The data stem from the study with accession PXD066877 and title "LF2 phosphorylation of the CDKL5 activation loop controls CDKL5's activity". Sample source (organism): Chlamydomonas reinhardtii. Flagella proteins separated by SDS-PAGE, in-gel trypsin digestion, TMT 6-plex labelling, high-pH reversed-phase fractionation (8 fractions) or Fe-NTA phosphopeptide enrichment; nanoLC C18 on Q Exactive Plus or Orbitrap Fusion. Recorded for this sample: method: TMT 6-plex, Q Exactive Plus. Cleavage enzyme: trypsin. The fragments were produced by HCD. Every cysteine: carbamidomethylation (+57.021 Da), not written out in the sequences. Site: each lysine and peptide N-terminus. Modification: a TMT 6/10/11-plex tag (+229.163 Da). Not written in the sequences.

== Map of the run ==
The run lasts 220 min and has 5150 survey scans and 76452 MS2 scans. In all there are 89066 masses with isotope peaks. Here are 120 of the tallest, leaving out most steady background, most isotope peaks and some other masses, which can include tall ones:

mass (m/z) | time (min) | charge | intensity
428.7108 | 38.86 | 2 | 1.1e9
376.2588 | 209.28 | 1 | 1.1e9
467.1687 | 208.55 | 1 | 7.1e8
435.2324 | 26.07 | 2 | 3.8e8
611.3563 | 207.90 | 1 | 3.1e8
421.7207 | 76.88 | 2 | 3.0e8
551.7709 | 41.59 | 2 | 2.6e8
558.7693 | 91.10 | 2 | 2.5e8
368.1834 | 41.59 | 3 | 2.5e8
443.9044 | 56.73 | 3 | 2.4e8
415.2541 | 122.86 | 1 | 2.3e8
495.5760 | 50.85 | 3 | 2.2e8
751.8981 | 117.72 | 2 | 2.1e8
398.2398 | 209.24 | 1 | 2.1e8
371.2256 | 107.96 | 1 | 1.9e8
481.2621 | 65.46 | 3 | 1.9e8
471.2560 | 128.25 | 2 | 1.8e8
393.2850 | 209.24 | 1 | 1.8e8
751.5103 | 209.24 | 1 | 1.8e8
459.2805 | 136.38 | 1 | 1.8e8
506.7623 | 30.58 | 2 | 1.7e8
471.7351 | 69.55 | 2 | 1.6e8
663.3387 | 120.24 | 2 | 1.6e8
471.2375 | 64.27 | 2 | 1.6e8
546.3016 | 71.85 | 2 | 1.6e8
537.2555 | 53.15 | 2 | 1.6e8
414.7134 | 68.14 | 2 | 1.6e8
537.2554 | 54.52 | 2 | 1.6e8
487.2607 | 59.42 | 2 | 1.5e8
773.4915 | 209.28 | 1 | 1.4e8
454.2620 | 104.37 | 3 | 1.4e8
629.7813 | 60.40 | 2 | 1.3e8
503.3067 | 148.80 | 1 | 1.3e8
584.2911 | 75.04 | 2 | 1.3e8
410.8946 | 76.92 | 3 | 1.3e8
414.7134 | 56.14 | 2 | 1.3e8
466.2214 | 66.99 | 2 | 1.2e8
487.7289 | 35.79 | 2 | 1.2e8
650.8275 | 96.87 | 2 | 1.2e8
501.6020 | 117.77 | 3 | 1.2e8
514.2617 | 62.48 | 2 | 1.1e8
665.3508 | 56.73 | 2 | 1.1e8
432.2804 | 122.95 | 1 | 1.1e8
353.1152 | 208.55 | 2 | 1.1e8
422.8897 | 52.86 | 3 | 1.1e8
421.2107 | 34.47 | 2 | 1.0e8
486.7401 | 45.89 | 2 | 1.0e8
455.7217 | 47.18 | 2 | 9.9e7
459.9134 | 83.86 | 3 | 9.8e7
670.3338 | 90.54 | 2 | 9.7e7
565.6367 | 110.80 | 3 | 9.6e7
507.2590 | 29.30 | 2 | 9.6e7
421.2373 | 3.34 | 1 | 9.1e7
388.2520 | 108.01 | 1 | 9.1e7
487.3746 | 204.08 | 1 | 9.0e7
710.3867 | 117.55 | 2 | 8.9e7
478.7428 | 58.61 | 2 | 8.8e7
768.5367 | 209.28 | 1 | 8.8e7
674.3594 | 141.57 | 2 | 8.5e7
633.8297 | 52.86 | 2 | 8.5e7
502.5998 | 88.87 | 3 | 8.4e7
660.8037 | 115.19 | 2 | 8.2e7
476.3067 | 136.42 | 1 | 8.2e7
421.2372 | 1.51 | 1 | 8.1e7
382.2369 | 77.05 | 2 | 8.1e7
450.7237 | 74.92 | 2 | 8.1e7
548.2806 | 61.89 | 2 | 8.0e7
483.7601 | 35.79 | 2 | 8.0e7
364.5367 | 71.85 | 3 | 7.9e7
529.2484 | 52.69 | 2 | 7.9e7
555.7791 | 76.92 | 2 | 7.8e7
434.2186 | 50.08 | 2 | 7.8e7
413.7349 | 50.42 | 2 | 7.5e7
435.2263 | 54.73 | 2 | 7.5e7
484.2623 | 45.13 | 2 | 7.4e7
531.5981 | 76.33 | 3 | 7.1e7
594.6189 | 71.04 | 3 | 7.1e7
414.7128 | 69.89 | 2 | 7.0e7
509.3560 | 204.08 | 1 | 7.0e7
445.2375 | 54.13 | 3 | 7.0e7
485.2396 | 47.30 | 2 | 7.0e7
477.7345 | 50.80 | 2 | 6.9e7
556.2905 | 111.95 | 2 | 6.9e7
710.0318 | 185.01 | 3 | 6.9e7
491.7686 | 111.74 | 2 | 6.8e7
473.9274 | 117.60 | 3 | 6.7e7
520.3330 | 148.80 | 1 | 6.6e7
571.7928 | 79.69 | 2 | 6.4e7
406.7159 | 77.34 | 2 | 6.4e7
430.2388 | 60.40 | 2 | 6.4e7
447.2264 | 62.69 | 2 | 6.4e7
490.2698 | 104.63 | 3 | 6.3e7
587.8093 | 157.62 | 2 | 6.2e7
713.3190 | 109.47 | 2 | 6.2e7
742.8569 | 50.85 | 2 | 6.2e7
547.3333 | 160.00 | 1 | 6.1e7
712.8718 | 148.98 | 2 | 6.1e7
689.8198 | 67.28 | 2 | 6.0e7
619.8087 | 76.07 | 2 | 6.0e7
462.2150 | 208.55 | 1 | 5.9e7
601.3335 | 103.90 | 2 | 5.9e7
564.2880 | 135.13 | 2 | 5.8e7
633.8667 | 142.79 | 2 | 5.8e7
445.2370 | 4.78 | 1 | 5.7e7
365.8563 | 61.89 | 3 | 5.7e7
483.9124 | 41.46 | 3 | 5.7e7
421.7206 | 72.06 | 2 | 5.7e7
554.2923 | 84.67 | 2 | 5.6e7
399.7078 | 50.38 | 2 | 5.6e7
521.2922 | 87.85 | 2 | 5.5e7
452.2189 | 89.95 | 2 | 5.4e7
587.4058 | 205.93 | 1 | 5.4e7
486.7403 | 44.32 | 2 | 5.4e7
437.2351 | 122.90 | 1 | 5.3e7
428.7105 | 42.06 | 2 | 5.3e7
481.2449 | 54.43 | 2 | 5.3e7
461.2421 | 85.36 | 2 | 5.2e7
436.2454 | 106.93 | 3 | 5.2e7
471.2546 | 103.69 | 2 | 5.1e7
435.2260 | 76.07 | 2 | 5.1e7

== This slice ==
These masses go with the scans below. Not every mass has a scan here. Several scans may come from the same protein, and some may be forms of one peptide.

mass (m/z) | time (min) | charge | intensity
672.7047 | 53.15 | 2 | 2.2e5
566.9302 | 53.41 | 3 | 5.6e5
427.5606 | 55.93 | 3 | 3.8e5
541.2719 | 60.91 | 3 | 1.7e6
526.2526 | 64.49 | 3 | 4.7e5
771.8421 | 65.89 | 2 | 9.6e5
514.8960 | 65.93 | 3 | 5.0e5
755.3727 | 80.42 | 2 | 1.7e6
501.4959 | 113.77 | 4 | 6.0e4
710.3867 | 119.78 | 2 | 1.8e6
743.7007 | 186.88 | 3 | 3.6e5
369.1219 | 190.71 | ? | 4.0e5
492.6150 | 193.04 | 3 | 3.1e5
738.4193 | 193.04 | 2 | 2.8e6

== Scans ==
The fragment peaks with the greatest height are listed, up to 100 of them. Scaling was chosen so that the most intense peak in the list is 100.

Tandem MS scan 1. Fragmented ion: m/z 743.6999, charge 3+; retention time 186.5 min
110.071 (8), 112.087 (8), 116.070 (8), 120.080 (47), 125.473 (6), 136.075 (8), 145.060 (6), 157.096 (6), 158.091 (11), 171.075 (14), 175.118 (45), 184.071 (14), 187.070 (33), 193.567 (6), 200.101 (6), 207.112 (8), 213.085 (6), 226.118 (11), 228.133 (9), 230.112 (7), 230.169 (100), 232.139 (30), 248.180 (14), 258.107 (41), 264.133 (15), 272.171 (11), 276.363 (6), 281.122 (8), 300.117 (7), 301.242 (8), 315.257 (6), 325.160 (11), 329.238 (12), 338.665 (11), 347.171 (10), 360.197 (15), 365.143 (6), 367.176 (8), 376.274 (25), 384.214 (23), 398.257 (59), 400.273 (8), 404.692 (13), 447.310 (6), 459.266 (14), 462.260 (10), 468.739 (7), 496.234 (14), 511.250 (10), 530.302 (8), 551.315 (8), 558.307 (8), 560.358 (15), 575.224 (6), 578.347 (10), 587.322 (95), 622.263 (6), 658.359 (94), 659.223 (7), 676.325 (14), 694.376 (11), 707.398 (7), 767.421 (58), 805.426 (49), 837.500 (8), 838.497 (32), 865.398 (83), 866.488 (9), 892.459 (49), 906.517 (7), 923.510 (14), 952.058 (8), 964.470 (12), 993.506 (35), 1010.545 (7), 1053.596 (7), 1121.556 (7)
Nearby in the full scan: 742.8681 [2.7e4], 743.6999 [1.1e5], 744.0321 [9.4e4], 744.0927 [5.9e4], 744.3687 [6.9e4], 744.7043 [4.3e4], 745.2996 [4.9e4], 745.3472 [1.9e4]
Labelled peaks:
175.118,y(1)
232.139,y(2)
360.197,y(3)
459.266,y(4)
530.302,y(5)
587.322,y(6)
658.359,y(7)
805.426,y(8)
892.459,y(9)
993.506,y(10)
1121.556,y(12)
329.238,b(1)
496.234,b(2)
865.398,b(7)
964.470,b(8)
158.091,y(1)-NH3
398.257,b(2)-H3PO4
676.325,b(4)-H2O
767.421,b(7)-H3PO4
866.488,b(8)-H3PO4
923.510,b(9)-H3PO4
1010.545,b(10)-H3PO4
301.242,a(1)
145.060,GS internal
157.096,GV internal
200.101,AGA internal
228.133,VQ internal
230.112,GAT internal
347.171,FAGA internal
112.087,R-NH3 immonium
120.080,F immonium
230.169,intact tag
Match: VS[Phospho]PTGGGVGSGATSFAGAVQGR
Reliability: 0.99
Lower-ranked matches: none

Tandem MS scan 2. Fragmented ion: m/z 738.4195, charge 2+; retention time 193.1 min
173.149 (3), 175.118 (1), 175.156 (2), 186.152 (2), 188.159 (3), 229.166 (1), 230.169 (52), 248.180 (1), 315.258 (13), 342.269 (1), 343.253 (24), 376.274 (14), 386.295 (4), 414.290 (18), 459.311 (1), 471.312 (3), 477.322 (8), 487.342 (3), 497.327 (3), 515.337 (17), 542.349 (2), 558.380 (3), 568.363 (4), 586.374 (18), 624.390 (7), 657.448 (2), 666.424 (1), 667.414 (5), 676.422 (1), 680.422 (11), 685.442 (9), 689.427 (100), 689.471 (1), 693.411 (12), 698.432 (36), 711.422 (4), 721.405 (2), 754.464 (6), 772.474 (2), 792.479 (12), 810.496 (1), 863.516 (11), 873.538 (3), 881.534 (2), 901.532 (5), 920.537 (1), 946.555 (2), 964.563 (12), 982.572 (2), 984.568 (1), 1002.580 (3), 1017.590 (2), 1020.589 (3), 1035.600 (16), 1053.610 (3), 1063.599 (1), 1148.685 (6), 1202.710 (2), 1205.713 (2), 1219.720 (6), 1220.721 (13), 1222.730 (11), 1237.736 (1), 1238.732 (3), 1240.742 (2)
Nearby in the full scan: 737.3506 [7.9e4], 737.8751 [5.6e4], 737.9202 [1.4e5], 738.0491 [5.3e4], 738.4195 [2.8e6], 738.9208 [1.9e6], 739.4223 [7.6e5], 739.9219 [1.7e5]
Labelled peaks:
376.274,y(1)
477.322,y(2)
624.390,y(3)
343.253,b(1)
414.290,b(2)
515.337,b(3)
586.374,b(4)
685.442,b(5)
459.311,y(2)-H2O
693.411,y(4)-H3PO4
792.479,y(5)-H3PO4
863.516,y(6)-H3PO4
964.563,y(7)-H3PO4
1035.600,y(8)-H3PO4
497.327,b(3)-H2O
568.363,b(4)-H2O
754.464,b(6)-H3PO4
901.532,b(7)-H3PO4
1002.580,b(8)-H3PO4
315.258,a(1)
386.295,a(2)
487.342,a(3)
558.380,a(4)
657.448,a(5)
689.427,precursor-H3PO4(2+)
230.169,intact tag
Match: LATAVS[Phospho]FTK
Reliability: 0.99
Lower-ranked matches: none

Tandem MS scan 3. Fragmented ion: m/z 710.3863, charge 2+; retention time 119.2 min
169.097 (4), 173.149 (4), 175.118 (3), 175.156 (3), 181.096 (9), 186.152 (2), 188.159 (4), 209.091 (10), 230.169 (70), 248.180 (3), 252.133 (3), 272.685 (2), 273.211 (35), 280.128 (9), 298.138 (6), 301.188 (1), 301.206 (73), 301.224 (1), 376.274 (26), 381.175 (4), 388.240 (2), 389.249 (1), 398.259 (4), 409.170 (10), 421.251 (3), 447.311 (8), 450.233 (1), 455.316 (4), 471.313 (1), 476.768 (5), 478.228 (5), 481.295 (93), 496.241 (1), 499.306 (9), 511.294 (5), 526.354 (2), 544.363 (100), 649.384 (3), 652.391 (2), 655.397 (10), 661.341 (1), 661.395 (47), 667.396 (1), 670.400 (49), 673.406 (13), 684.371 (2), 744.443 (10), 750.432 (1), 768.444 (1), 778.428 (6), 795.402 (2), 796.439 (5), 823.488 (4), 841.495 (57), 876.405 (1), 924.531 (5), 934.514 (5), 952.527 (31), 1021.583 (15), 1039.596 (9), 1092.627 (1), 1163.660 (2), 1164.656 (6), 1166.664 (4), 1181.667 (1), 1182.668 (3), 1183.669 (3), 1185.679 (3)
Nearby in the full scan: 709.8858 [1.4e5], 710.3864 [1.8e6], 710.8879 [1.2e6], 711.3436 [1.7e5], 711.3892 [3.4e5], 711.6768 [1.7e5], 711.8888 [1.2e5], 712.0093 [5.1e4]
Labelled peaks:
376.274,y(1)
447.311,y(2)
544.363,y(3)
673.406,y(4)
744.443,y(5)
841.495,y(6)
421.251,y(6)(2+)
301.206,b(1)
398.259,b(2)
876.405,b(6)
526.354,y(3)-H2O
655.397,y(4)-H2O
823.488,y(6)-H2O
924.531,y(7)-H3PO4
1021.583,y(8)-H3PO4
511.294,y(8)-H3PO4(2+)
481.295,b(3)-H3PO4
649.384,b(5)-H3PO4
778.428,b(6)-H3PO4
273.211,a(1)
661.395,precursor-H3PO4(2+)
169.097,PA internal
280.128,PAE-H2O internal
298.138,PAE internal
230.169,intact tag
Match: APT[Phospho]PAEPAK
Reliability: 0.99
Lower-ranked matches: none

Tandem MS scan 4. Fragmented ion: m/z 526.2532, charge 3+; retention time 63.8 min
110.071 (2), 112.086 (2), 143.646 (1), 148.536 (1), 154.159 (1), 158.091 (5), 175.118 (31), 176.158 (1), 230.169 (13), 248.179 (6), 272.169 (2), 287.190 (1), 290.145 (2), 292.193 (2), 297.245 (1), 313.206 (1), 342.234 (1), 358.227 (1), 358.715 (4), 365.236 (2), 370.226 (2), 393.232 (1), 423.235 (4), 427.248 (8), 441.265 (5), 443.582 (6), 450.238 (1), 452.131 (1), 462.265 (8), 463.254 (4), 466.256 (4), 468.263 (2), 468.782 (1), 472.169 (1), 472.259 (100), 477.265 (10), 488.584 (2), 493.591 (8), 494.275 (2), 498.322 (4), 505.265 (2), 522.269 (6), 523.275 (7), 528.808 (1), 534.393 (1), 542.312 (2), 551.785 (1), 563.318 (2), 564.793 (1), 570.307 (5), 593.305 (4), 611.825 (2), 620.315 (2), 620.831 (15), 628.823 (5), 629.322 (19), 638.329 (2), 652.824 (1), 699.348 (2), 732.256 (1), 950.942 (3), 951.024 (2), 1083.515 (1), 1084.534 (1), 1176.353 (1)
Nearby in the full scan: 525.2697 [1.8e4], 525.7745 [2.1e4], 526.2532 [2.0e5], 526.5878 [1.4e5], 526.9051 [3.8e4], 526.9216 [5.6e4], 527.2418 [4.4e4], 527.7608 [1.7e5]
Labelled peaks: none
Match: none found

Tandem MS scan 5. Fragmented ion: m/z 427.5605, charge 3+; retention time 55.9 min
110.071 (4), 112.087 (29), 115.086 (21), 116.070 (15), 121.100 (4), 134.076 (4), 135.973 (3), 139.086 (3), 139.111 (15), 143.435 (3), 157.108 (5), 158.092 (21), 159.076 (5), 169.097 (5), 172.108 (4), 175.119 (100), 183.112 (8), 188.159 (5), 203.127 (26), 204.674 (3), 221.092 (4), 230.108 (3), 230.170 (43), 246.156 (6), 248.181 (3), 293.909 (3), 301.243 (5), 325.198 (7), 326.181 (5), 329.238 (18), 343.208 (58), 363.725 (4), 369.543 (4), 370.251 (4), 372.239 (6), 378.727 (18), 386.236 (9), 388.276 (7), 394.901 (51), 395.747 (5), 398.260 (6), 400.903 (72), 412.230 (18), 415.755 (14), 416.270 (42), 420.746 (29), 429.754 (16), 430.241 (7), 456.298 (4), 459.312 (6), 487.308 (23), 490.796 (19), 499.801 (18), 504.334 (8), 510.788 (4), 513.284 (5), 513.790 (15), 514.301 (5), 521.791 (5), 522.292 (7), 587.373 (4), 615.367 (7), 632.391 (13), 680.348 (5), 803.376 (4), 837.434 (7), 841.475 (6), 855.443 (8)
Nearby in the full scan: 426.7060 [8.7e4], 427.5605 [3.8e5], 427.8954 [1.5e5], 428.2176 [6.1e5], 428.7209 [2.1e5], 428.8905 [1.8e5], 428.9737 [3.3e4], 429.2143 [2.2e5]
Labelled peaks:
175.119,y(1)
246.156,y(2)
343.208,y(3)
172.108,y(3)(2+)
329.238,b(1)
416.270,b(2)
487.308,b(3)
615.367,b(4)
386.236,b(5)(2+)
157.108,y(1)-H2O
158.092,y(1)-NH3
325.198,y(3)-H2O
326.181,y(3)-NH3
412.230,y(4)-H3PO4
398.260,b(2)-H2O
420.746,b(6)-H3PO4(2+)
301.243,a(1)
388.276,a(2)
459.312,a(3)
587.373,a(4)
394.901,precursor-H3PO4(3+)
159.076,SA internal
169.097,PA internal
112.087,R-NH3 immonium
230.170,intact tag
Match: VSAQRS[Phospho]PAR
Reliability: 0.99
Lower-ranked matches: none

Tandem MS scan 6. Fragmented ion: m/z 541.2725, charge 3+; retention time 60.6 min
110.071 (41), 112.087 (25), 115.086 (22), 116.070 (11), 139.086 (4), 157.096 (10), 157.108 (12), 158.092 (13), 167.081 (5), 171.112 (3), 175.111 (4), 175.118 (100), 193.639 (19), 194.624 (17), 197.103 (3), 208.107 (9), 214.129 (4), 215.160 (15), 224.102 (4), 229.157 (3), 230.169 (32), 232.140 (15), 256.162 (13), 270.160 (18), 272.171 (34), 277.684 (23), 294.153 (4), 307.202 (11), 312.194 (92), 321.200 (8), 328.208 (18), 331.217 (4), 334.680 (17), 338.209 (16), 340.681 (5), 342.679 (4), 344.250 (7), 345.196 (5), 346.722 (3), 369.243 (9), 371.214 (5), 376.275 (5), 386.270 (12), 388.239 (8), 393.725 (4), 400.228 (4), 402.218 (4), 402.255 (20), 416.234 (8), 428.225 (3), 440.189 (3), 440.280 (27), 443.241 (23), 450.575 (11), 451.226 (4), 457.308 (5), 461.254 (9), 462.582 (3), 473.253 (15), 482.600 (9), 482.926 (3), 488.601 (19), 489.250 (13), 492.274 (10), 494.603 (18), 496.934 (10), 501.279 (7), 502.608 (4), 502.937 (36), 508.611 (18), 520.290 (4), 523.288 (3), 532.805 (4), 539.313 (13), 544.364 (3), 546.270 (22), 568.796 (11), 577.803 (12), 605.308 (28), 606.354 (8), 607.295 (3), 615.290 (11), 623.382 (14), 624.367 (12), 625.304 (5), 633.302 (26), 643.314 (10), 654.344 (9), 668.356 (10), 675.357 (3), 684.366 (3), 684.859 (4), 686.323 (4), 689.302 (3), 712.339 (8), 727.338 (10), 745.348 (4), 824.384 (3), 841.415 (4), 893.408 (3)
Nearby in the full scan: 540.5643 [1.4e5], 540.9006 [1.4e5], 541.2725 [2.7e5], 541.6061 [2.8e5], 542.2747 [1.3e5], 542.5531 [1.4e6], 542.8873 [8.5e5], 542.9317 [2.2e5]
Labelled peaks:
175.118,y(1)
331.217,y(2)
388.239,y(3)
194.624,y(3)(2+)
451.226,y(8)(2+)
386.270,b(1)
193.639,b(1)(2+)
457.308,b(2)
229.157,b(2)(2+)
277.684,b(3)(2+)
157.108,y(1)-H2O
158.092,y(1)-NH3
371.214,y(3)-NH3
686.323,y(6)-NH3
440.280,b(2)-NH3
623.382,b(4)-H3PO4
312.194,b(4)-H3PO4(2+)
568.796,b(9)-H3PO4(2+)
675.357,b(11)-H3PO4(2+)
508.611,precursor-H3PO4(3+)
112.087,R-NH3 immonium
230.169,intact tag
Match: RAPS[Phospho]PTAEDGRR
Reliability: 0.95
Lower-ranked matches: RAPSPT[Phospho]AEDGRR (prob. 0.05)

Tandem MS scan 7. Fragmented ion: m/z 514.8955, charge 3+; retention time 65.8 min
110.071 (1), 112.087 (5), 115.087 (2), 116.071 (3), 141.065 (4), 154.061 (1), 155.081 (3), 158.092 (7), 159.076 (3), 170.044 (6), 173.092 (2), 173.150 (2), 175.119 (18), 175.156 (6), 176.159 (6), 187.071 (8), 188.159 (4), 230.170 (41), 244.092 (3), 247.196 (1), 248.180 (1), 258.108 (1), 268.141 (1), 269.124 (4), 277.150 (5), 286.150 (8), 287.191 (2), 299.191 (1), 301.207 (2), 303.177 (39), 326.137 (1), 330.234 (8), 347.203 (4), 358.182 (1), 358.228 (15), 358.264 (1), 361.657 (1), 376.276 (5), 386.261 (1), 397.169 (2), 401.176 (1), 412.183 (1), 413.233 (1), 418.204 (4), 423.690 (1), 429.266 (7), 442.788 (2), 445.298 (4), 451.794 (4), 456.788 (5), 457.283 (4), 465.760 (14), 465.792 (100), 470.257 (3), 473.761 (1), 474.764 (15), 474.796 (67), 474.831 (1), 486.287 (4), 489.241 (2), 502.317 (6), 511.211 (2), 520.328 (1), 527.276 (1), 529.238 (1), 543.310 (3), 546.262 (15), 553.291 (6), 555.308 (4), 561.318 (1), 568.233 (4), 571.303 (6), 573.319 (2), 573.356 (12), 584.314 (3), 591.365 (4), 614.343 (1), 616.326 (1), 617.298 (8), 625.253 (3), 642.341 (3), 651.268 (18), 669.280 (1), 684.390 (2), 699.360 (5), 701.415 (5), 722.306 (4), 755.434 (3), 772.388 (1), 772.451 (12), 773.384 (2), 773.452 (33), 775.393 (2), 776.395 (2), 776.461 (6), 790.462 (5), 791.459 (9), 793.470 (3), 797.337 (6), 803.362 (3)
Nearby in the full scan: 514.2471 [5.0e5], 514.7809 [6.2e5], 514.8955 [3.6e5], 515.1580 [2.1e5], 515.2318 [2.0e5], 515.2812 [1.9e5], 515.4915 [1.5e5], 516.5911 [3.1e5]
Labelled peaks:
175.119,y(1)
303.177,y(2)
418.204,y(3)
489.241,y(4)
546.262,y(5)
617.298,y(6)
803.362,y(8)
397.169,b(1)
511.211,b(3)
568.233,b(4)
669.280,b(5)
797.337,b(7)
158.092,y(1)-NH3
286.150,y(2)-NH3
401.176,y(3)-NH3
529.238,y(5)-NH3
413.233,b(3)-H3PO4
470.257,b(4)-H3PO4
571.303,b(5)-H3PO4
651.268,b(5)-H2O
642.341,b(6)-H3PO4
722.306,b(6)-H2O
699.360,b(7)-H3PO4
244.092,GAD internal
258.108,AGE internal
112.087,R-NH3 immonium
230.170,intact tag
Match: S[Phospho]GGGTAGEAGADQR
Reliability: 0.99
Lower-ranked matches: none

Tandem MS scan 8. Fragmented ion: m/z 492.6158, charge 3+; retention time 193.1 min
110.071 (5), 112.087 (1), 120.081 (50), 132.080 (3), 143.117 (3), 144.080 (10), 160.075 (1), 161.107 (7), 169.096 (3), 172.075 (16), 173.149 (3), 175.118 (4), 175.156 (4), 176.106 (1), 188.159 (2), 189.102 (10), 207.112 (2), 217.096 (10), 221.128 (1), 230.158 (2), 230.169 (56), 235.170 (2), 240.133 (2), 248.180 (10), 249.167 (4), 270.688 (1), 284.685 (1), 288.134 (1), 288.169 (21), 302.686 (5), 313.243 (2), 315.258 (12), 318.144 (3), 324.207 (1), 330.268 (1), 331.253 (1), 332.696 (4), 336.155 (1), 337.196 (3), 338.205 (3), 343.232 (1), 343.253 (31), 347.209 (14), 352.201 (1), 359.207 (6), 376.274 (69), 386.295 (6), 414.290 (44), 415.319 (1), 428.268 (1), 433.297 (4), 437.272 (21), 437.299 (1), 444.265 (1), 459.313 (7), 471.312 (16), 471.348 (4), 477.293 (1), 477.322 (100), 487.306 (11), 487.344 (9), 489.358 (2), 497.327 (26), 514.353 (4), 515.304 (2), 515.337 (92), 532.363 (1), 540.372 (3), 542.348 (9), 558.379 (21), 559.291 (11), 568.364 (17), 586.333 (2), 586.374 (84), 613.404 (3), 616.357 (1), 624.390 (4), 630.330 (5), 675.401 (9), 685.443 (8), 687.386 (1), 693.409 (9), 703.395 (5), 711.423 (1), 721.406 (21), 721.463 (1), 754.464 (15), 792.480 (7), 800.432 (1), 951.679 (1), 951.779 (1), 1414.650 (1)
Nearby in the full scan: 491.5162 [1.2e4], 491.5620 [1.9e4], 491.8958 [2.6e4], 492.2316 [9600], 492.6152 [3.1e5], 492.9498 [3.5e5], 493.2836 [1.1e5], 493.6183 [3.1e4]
The same neutral mass as scan 2, at another charge and at about the same time. Recurring here: scan 2's b(1), b(2), b(3), b(4), b(5), y(1), y(2) and y(3).
Labelled peaks:
376.274,y(1)
477.322,y(2)
624.390,y(3)
343.253,b(1)
414.290,b(2)
515.337,b(3)
586.374,b(4)
685.443,b(5)
459.313,y(2)-H2O
230.158,y(2)-H2O(2+)
693.409,y(4)-H3PO4
347.209,y(4)-H3PO4(2+)
792.480,y(5)-H3PO4
497.327,b(3)-H2O
568.364,b(4)-H2O
754.464,b(6)-H3PO4
315.258,a(1)
386.295,a(2)
487.344,a(3)
558.379,a(4)
120.081,F immonium
230.169,intact tag
Match: LATAVS[Phospho]FTK
Reliability: 0.99
Lower-ranked matches: none

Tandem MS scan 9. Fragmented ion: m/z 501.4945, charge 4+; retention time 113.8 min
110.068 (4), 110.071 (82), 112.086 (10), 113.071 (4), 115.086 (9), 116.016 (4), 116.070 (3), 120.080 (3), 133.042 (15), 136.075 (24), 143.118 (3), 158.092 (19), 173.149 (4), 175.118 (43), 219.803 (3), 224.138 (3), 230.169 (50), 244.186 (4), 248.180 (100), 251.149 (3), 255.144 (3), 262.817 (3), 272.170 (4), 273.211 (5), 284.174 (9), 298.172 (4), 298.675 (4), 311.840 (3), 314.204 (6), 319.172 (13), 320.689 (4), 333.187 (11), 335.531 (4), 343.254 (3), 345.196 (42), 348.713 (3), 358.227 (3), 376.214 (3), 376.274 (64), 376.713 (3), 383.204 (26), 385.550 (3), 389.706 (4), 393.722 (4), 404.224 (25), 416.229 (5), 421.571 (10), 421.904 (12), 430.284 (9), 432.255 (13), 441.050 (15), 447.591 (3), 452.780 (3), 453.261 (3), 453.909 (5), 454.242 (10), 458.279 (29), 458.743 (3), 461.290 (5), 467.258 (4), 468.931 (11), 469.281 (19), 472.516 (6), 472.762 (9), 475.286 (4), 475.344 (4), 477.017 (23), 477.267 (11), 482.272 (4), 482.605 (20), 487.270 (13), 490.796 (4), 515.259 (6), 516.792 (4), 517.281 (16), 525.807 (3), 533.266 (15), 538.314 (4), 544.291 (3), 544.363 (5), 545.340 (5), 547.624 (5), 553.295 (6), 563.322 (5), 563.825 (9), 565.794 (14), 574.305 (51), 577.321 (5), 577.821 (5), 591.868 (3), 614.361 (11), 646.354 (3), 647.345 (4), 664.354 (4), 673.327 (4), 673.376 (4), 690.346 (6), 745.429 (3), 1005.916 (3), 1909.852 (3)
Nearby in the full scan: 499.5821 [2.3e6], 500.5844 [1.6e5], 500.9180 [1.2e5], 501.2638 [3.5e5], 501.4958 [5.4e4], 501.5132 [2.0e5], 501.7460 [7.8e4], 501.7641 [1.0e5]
Labelled peaks:
175.118,y(1)
333.187,y(3)
404.224,y(4)
533.266,y(5)
219.803,b(3)(3+)
393.722,b(4)(2+)
262.817,b(4)(3+)
467.258,b(5)(2+)
311.840,b(5)(3+)
516.792,b(6)(2+)
574.305,b(7)(2+)
383.204,b(7)(3+)
158.092,y(1)-NH3
515.259,y(5)-H2O
320.689,b(3)-NH3(2+)
458.743,b(5)-NH3(2+)
565.794,b(7)-NH3(2+)
112.086,R-NH3 immonium
120.080,F immonium
133.042,C(cam) immonium
136.075,Y immonium
230.169,intact tag
Match: RRDEFVDYCEASAR
Reliability: 0.99
Lower-ranked matches: none

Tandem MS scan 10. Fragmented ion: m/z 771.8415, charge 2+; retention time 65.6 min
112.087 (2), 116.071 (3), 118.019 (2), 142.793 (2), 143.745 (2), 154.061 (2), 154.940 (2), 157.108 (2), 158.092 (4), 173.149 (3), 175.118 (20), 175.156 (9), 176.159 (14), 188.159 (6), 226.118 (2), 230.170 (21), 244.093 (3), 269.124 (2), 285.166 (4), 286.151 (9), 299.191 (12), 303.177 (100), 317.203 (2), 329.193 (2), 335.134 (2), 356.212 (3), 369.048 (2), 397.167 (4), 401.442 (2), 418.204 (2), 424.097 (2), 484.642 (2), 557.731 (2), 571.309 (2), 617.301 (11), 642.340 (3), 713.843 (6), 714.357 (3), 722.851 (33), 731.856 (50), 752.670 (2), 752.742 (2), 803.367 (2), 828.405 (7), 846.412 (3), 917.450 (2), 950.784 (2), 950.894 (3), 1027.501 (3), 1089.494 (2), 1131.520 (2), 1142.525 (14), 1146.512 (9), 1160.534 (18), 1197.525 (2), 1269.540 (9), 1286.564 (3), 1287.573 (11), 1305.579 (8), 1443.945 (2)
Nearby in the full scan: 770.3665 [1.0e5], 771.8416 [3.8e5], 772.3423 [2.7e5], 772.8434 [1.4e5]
The same neutral mass as scan 7, at another charge and at about the same time. Shared peaks include scan 7's b(1), y(1), y(2), y(3), y(6) and y(8).
Labelled peaks:
175.118,y(1)
303.177,y(2)
418.204,y(3)
617.301,y(6)
803.367,y(8)
1089.494,y(12)
1146.512,y(13)
397.167,b(1)
157.108,y(1)-H2O
158.092,y(1)-NH3
285.166,y(2)-H2O
286.151,y(2)-NH3
356.212,b(2)-H3PO4
571.309,b(5)-H3PO4
642.340,b(6)-H3PO4
828.405,b(8)-H3PO4
1027.501,b(11)-H3PO4
1142.525,b(12)-H3PO4
722.851,precursor-H3PO4(2+)
244.093,DQ internal
112.087,R-NH3 immonium
230.170,intact tag
Match: S[Phospho]GGGTAGEAGADQR
Reliability: 0.99
Lower-ranked matches: none

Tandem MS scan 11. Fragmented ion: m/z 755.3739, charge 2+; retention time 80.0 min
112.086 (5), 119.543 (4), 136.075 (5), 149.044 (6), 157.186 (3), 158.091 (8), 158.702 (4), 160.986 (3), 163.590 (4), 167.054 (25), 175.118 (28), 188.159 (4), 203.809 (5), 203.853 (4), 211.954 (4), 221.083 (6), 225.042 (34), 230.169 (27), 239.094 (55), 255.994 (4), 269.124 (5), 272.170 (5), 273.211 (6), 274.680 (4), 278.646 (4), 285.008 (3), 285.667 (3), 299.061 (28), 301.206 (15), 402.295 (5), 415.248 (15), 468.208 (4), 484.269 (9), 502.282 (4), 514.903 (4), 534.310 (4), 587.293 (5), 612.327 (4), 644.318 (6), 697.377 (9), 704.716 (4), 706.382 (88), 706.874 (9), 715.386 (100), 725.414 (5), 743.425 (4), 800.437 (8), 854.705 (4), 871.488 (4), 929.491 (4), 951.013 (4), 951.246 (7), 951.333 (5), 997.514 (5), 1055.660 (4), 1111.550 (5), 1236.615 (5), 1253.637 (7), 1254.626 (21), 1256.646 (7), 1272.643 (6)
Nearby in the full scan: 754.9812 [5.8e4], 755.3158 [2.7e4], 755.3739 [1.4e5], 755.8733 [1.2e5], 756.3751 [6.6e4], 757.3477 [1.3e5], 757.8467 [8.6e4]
Labelled peaks: none
Match: unknown

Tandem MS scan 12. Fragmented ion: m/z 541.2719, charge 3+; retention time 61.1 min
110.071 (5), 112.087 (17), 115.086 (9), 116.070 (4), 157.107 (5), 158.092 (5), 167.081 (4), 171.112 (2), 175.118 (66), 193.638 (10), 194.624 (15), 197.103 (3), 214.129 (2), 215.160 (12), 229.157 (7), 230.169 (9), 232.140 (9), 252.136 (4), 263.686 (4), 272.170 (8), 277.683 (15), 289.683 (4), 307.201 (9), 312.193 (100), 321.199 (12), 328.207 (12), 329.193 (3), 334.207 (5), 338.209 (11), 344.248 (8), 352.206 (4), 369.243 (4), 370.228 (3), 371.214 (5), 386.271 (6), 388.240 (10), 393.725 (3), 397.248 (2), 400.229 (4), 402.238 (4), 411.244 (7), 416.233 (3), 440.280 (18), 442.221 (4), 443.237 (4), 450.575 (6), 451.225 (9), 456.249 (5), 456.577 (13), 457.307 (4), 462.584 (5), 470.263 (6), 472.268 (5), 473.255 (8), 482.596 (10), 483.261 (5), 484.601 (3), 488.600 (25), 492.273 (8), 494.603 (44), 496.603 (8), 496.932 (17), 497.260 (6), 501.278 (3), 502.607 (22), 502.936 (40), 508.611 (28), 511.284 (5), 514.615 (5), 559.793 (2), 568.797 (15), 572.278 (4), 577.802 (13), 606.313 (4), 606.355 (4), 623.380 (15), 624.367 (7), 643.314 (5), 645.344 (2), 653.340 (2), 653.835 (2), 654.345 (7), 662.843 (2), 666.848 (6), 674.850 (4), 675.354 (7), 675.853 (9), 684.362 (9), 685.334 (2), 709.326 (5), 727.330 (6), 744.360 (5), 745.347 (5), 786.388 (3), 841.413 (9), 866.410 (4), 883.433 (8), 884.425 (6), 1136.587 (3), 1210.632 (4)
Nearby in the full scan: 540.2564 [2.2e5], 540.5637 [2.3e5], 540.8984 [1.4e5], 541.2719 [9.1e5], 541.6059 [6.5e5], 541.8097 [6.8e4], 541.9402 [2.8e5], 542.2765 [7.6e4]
Same precursor as scan 6. The peaks in common include scan 6's b(1)(2+), b(2), b(2)(2+), b(3)(2+), y(1), y(3), y(3)(2+) and y(8)(2+).
Labelled peaks:
175.118,y(1)
388.240,y(3)
194.624,y(3)(2+)
252.136,y(4)(2+)
451.225,y(8)(2+)
386.271,b(1)
193.638,b(1)(2+)
457.307,b(2)
229.157,b(2)(2+)
277.683,b(3)(2+)
157.107,y(1)-H2O
158.092,y(1)-NH3
370.228,y(3)-H2O
371.214,y(3)-NH3
685.334,y(6)-H2O
786.388,y(7)-H2O
883.433,y(8)-H2O
884.425,y(8)-NH3
442.221,y(8)-H2O(2+)
440.280,b(2)-NH3
623.380,b(4)-H3PO4
312.193,b(4)-H3PO4(2+)
411.244,b(6)-H3PO4(2+)
511.284,b(8)-H3PO4(2+)
1136.587,b(9)-H3PO4
568.797,b(9)-H3PO4(2+)
675.354,b(11)-H3PO4(2+)
508.611,precursor-H3PO4(3+)
214.129,GR internal
112.087,R-NH3 immonium
230.169,intact tag
675.853,b(11)-H3PO4(2+) M+1
Match: RAPS[Phospho]PTAEDGRR
Reliability: 0.85
Lower-ranked matches: RAPSPT[Phospho]AEDGRR (prob. 0.15)

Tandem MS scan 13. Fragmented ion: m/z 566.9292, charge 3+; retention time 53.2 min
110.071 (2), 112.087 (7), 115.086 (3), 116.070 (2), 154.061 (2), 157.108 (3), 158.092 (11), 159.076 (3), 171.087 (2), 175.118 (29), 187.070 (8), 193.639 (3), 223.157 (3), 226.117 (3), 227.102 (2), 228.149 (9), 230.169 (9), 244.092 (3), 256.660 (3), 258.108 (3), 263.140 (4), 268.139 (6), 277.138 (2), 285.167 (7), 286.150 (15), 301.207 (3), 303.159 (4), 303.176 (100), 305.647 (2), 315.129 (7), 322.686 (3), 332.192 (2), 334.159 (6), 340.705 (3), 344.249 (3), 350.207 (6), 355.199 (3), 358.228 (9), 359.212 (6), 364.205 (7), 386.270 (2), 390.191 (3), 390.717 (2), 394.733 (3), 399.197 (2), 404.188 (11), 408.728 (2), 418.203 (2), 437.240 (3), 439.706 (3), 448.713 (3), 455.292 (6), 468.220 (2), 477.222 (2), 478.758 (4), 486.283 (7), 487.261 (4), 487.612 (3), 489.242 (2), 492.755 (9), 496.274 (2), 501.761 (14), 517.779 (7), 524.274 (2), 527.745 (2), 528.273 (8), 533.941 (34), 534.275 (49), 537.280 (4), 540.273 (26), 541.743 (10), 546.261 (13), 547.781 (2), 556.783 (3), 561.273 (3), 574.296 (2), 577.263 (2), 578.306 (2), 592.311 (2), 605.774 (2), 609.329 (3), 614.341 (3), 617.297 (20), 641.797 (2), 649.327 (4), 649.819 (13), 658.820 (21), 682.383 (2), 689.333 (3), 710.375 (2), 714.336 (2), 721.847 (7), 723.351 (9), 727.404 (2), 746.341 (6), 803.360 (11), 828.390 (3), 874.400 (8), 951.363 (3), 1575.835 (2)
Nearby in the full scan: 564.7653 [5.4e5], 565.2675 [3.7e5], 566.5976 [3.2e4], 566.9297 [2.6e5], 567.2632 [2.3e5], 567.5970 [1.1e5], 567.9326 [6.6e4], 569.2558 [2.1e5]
Against scan 10, the neutral mass is about 156.10 Da heavier. The peaks in common include scan 10's y(1), y(2), y(3), y(6) and y(8).
Labelled peaks:
175.118,y(1)
303.176,y(2)
418.203,y(3)
489.242,y(4)
546.261,y(5)
617.297,y(6)
746.341,y(7)
803.360,y(8)
874.400,y(9)
386.270,b(1)
193.639,b(1)(2+)
277.138,b(2)(2+)
305.647,b(3)(2+)
334.159,b(4)(2+)
448.713,b(7)(2+)
477.222,b(8)(2+)
541.743,b(9)(2+)
577.263,b(10)(2+)
605.774,b(11)(2+)
157.108,y(1)-H2O
158.092,y(1)-NH3
286.150,y(2)-NH3
455.292,b(2)-H3PO4
228.149,b(2)-H3PO4(2+)
256.660,b(3)-H3PO4(2+)
285.167,b(4)-H3PO4(2+)
727.404,b(6)-H3PO4
364.205,b(6)-H3PO4(2+)
404.188,b(6)-H2O(2+)
439.706,b(7)-H2O(2+)
468.220,b(8)-H2O(2+)
492.755,b(9)-H3PO4(2+)
528.273,b(10)-H3PO4(2+)
556.783,b(11)-H3PO4(2+)
649.819,b(13)-H3PO4(2+)
534.275,precursor-H3PO4(3+)
159.076,GT internal
187.070,GE internal
244.092,DQ internal
258.108,AGE internal
315.129,ADQ internal
112.087,R-NH3 immonium
230.169,intact tag
Match: RS[Phospho]GGGTAGEAGADQR
Reliability: 0.99
Lower-ranked matches: none

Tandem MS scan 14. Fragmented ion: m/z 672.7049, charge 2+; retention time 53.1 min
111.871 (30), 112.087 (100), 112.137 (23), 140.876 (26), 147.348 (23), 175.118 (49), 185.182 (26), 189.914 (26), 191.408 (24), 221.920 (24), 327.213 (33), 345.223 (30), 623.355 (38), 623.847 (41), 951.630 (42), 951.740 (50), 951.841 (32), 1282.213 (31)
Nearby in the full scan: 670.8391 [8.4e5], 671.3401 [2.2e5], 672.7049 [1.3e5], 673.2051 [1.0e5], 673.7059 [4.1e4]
Labelled peaks: none
Match: no peptide assigned

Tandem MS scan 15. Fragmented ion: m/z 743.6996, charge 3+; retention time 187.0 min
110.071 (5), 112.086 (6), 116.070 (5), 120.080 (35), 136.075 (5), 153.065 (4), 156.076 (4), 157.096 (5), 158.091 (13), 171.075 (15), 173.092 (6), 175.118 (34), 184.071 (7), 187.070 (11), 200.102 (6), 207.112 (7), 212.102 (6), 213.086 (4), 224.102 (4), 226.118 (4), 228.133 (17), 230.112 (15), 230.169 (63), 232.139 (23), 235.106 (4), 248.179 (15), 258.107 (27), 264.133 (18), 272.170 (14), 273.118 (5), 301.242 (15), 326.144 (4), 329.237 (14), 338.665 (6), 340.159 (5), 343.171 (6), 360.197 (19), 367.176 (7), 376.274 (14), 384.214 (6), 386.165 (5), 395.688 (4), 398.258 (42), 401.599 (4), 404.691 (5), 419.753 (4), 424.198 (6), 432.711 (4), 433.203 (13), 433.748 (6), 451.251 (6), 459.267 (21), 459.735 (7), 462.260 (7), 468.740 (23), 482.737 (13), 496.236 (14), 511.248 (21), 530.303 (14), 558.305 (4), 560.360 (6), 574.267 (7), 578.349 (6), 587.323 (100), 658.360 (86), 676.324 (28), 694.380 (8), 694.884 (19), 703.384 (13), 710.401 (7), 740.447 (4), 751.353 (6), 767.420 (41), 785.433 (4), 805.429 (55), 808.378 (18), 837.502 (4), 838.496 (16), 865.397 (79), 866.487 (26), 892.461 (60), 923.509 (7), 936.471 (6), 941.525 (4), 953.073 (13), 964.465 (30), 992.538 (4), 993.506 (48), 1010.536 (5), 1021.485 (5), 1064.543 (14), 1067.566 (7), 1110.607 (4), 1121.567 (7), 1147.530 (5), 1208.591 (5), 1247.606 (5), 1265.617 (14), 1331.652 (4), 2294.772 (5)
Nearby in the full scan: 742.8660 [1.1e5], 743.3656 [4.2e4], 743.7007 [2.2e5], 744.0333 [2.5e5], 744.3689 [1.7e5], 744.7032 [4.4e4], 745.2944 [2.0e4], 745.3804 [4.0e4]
The same precursor as scan 1. Recurring here: that scan's y(4), y(5), y(6), y(7), y(8), y(9), y(10) and y(12).
Labelled peaks:
175.118,y(1)
232.139,y(2)
360.197,y(3)
459.267,y(4)
530.303,y(5)
587.323,y(6)
658.360,y(7)
805.429,y(8)
892.461,y(9)
993.506,y(10)
1064.543,y(11)
1121.567,y(12)
1208.591,y(13)
1265.617,y(14)
329.237,b(1)
496.236,b(2)
751.353,b(5)
808.378,b(6)
865.397,b(7)
964.465,b(8)
1021.485,b(9)
158.091,y(1)-NH3
343.171,y(3)-NH3
1247.606,y(14)-H2O
398.258,b(2)-H3PO4
676.324,b(4)-H2O
710.401,b(6)-H3PO4
767.420,b(7)-H3PO4
866.487,b(8)-H3PO4
923.509,b(9)-H3PO4
1010.536,b(10)-H3PO4
1067.566,b(11)-H3PO4
1147.530,b(11)-H2O
301.242,a(1)
936.471,a(8)
157.096,GV internal
173.092,AT internal
200.102,AGA internal
207.112,SF-CO internal
212.102,GAT-H2O internal
228.133,VQ internal
230.112,GAT internal
235.106,SF internal
273.118,TGGG internal
112.086,R-NH3 immonium
120.080,F immonium
230.169,intact tag
Match: VS[Phospho]PTGGGVGSGATSFAGAVQGR
Reliability: 0.99
Lower-ranked matches: none

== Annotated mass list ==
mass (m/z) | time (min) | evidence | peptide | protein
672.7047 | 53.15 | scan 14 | unlabelled | -
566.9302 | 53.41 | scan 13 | RS[Phospho]GGGTAGEAGADQR | HECT-type E3 ubiquitin transferase (A0A2K3DIG8)
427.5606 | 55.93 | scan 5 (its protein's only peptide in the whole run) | VSAQRS[Phospho]PAR | Uncharacterized protein (A0A2K3D6U6) (rests on one peptide)
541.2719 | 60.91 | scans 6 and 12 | RAPS[Phospho]PTAEDGRR (site uncertain) | HECT-type E3 ubiquitin transferase (A0A2K3DIG8)
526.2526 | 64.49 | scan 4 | unlabelled | -
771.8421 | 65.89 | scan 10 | S[Phospho]GGGTAGEAGADQR | HECT-type E3 ubiquitin transferase (A0A2K3DIG8)
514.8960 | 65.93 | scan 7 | S[Phospho]GGGTAGEAGADQR | HECT-type E3 ubiquitin transferase (A0A2K3DIG8)
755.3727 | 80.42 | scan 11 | unlabelled | -
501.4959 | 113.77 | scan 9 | RRDEFVDYCEASAR | Uncharacterized protein (A8JGK2)
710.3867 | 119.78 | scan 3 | APT[Phospho]PAEPAK | Uncharacterized protein (A8JGK2)
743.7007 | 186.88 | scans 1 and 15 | VS[Phospho]PTGGGVGSGATSFAGAVQGR | Uncharacterized protein (A0A2K3DQB6)
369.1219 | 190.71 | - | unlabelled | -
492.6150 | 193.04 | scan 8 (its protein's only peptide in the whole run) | LATAVS[Phospho]FTK | UspA domain-containing protein (A0A2K3DZW6) (rests on one peptide)
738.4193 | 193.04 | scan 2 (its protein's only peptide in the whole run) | LATAVS[Phospho]FTK | UspA domain-containing protein (A0A2K3DZW6) (rests on one peptide)

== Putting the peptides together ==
- Scans 3 and 9: 2 peptides of Uncharacterized protein (CHLRE_12g498200v5, A8JGK2). These scans cover residues 46-54 and 131-144 of its 156 residues.
- Scans 6, 7, 10, 12 and 13: 3 peptides of HECT-type E3 ubiquitin transferase (CHLRE_07g312900v5, A0A2K3DIG8). These scans cover residues 703-714 and 1121-1135 of its 2109 residues.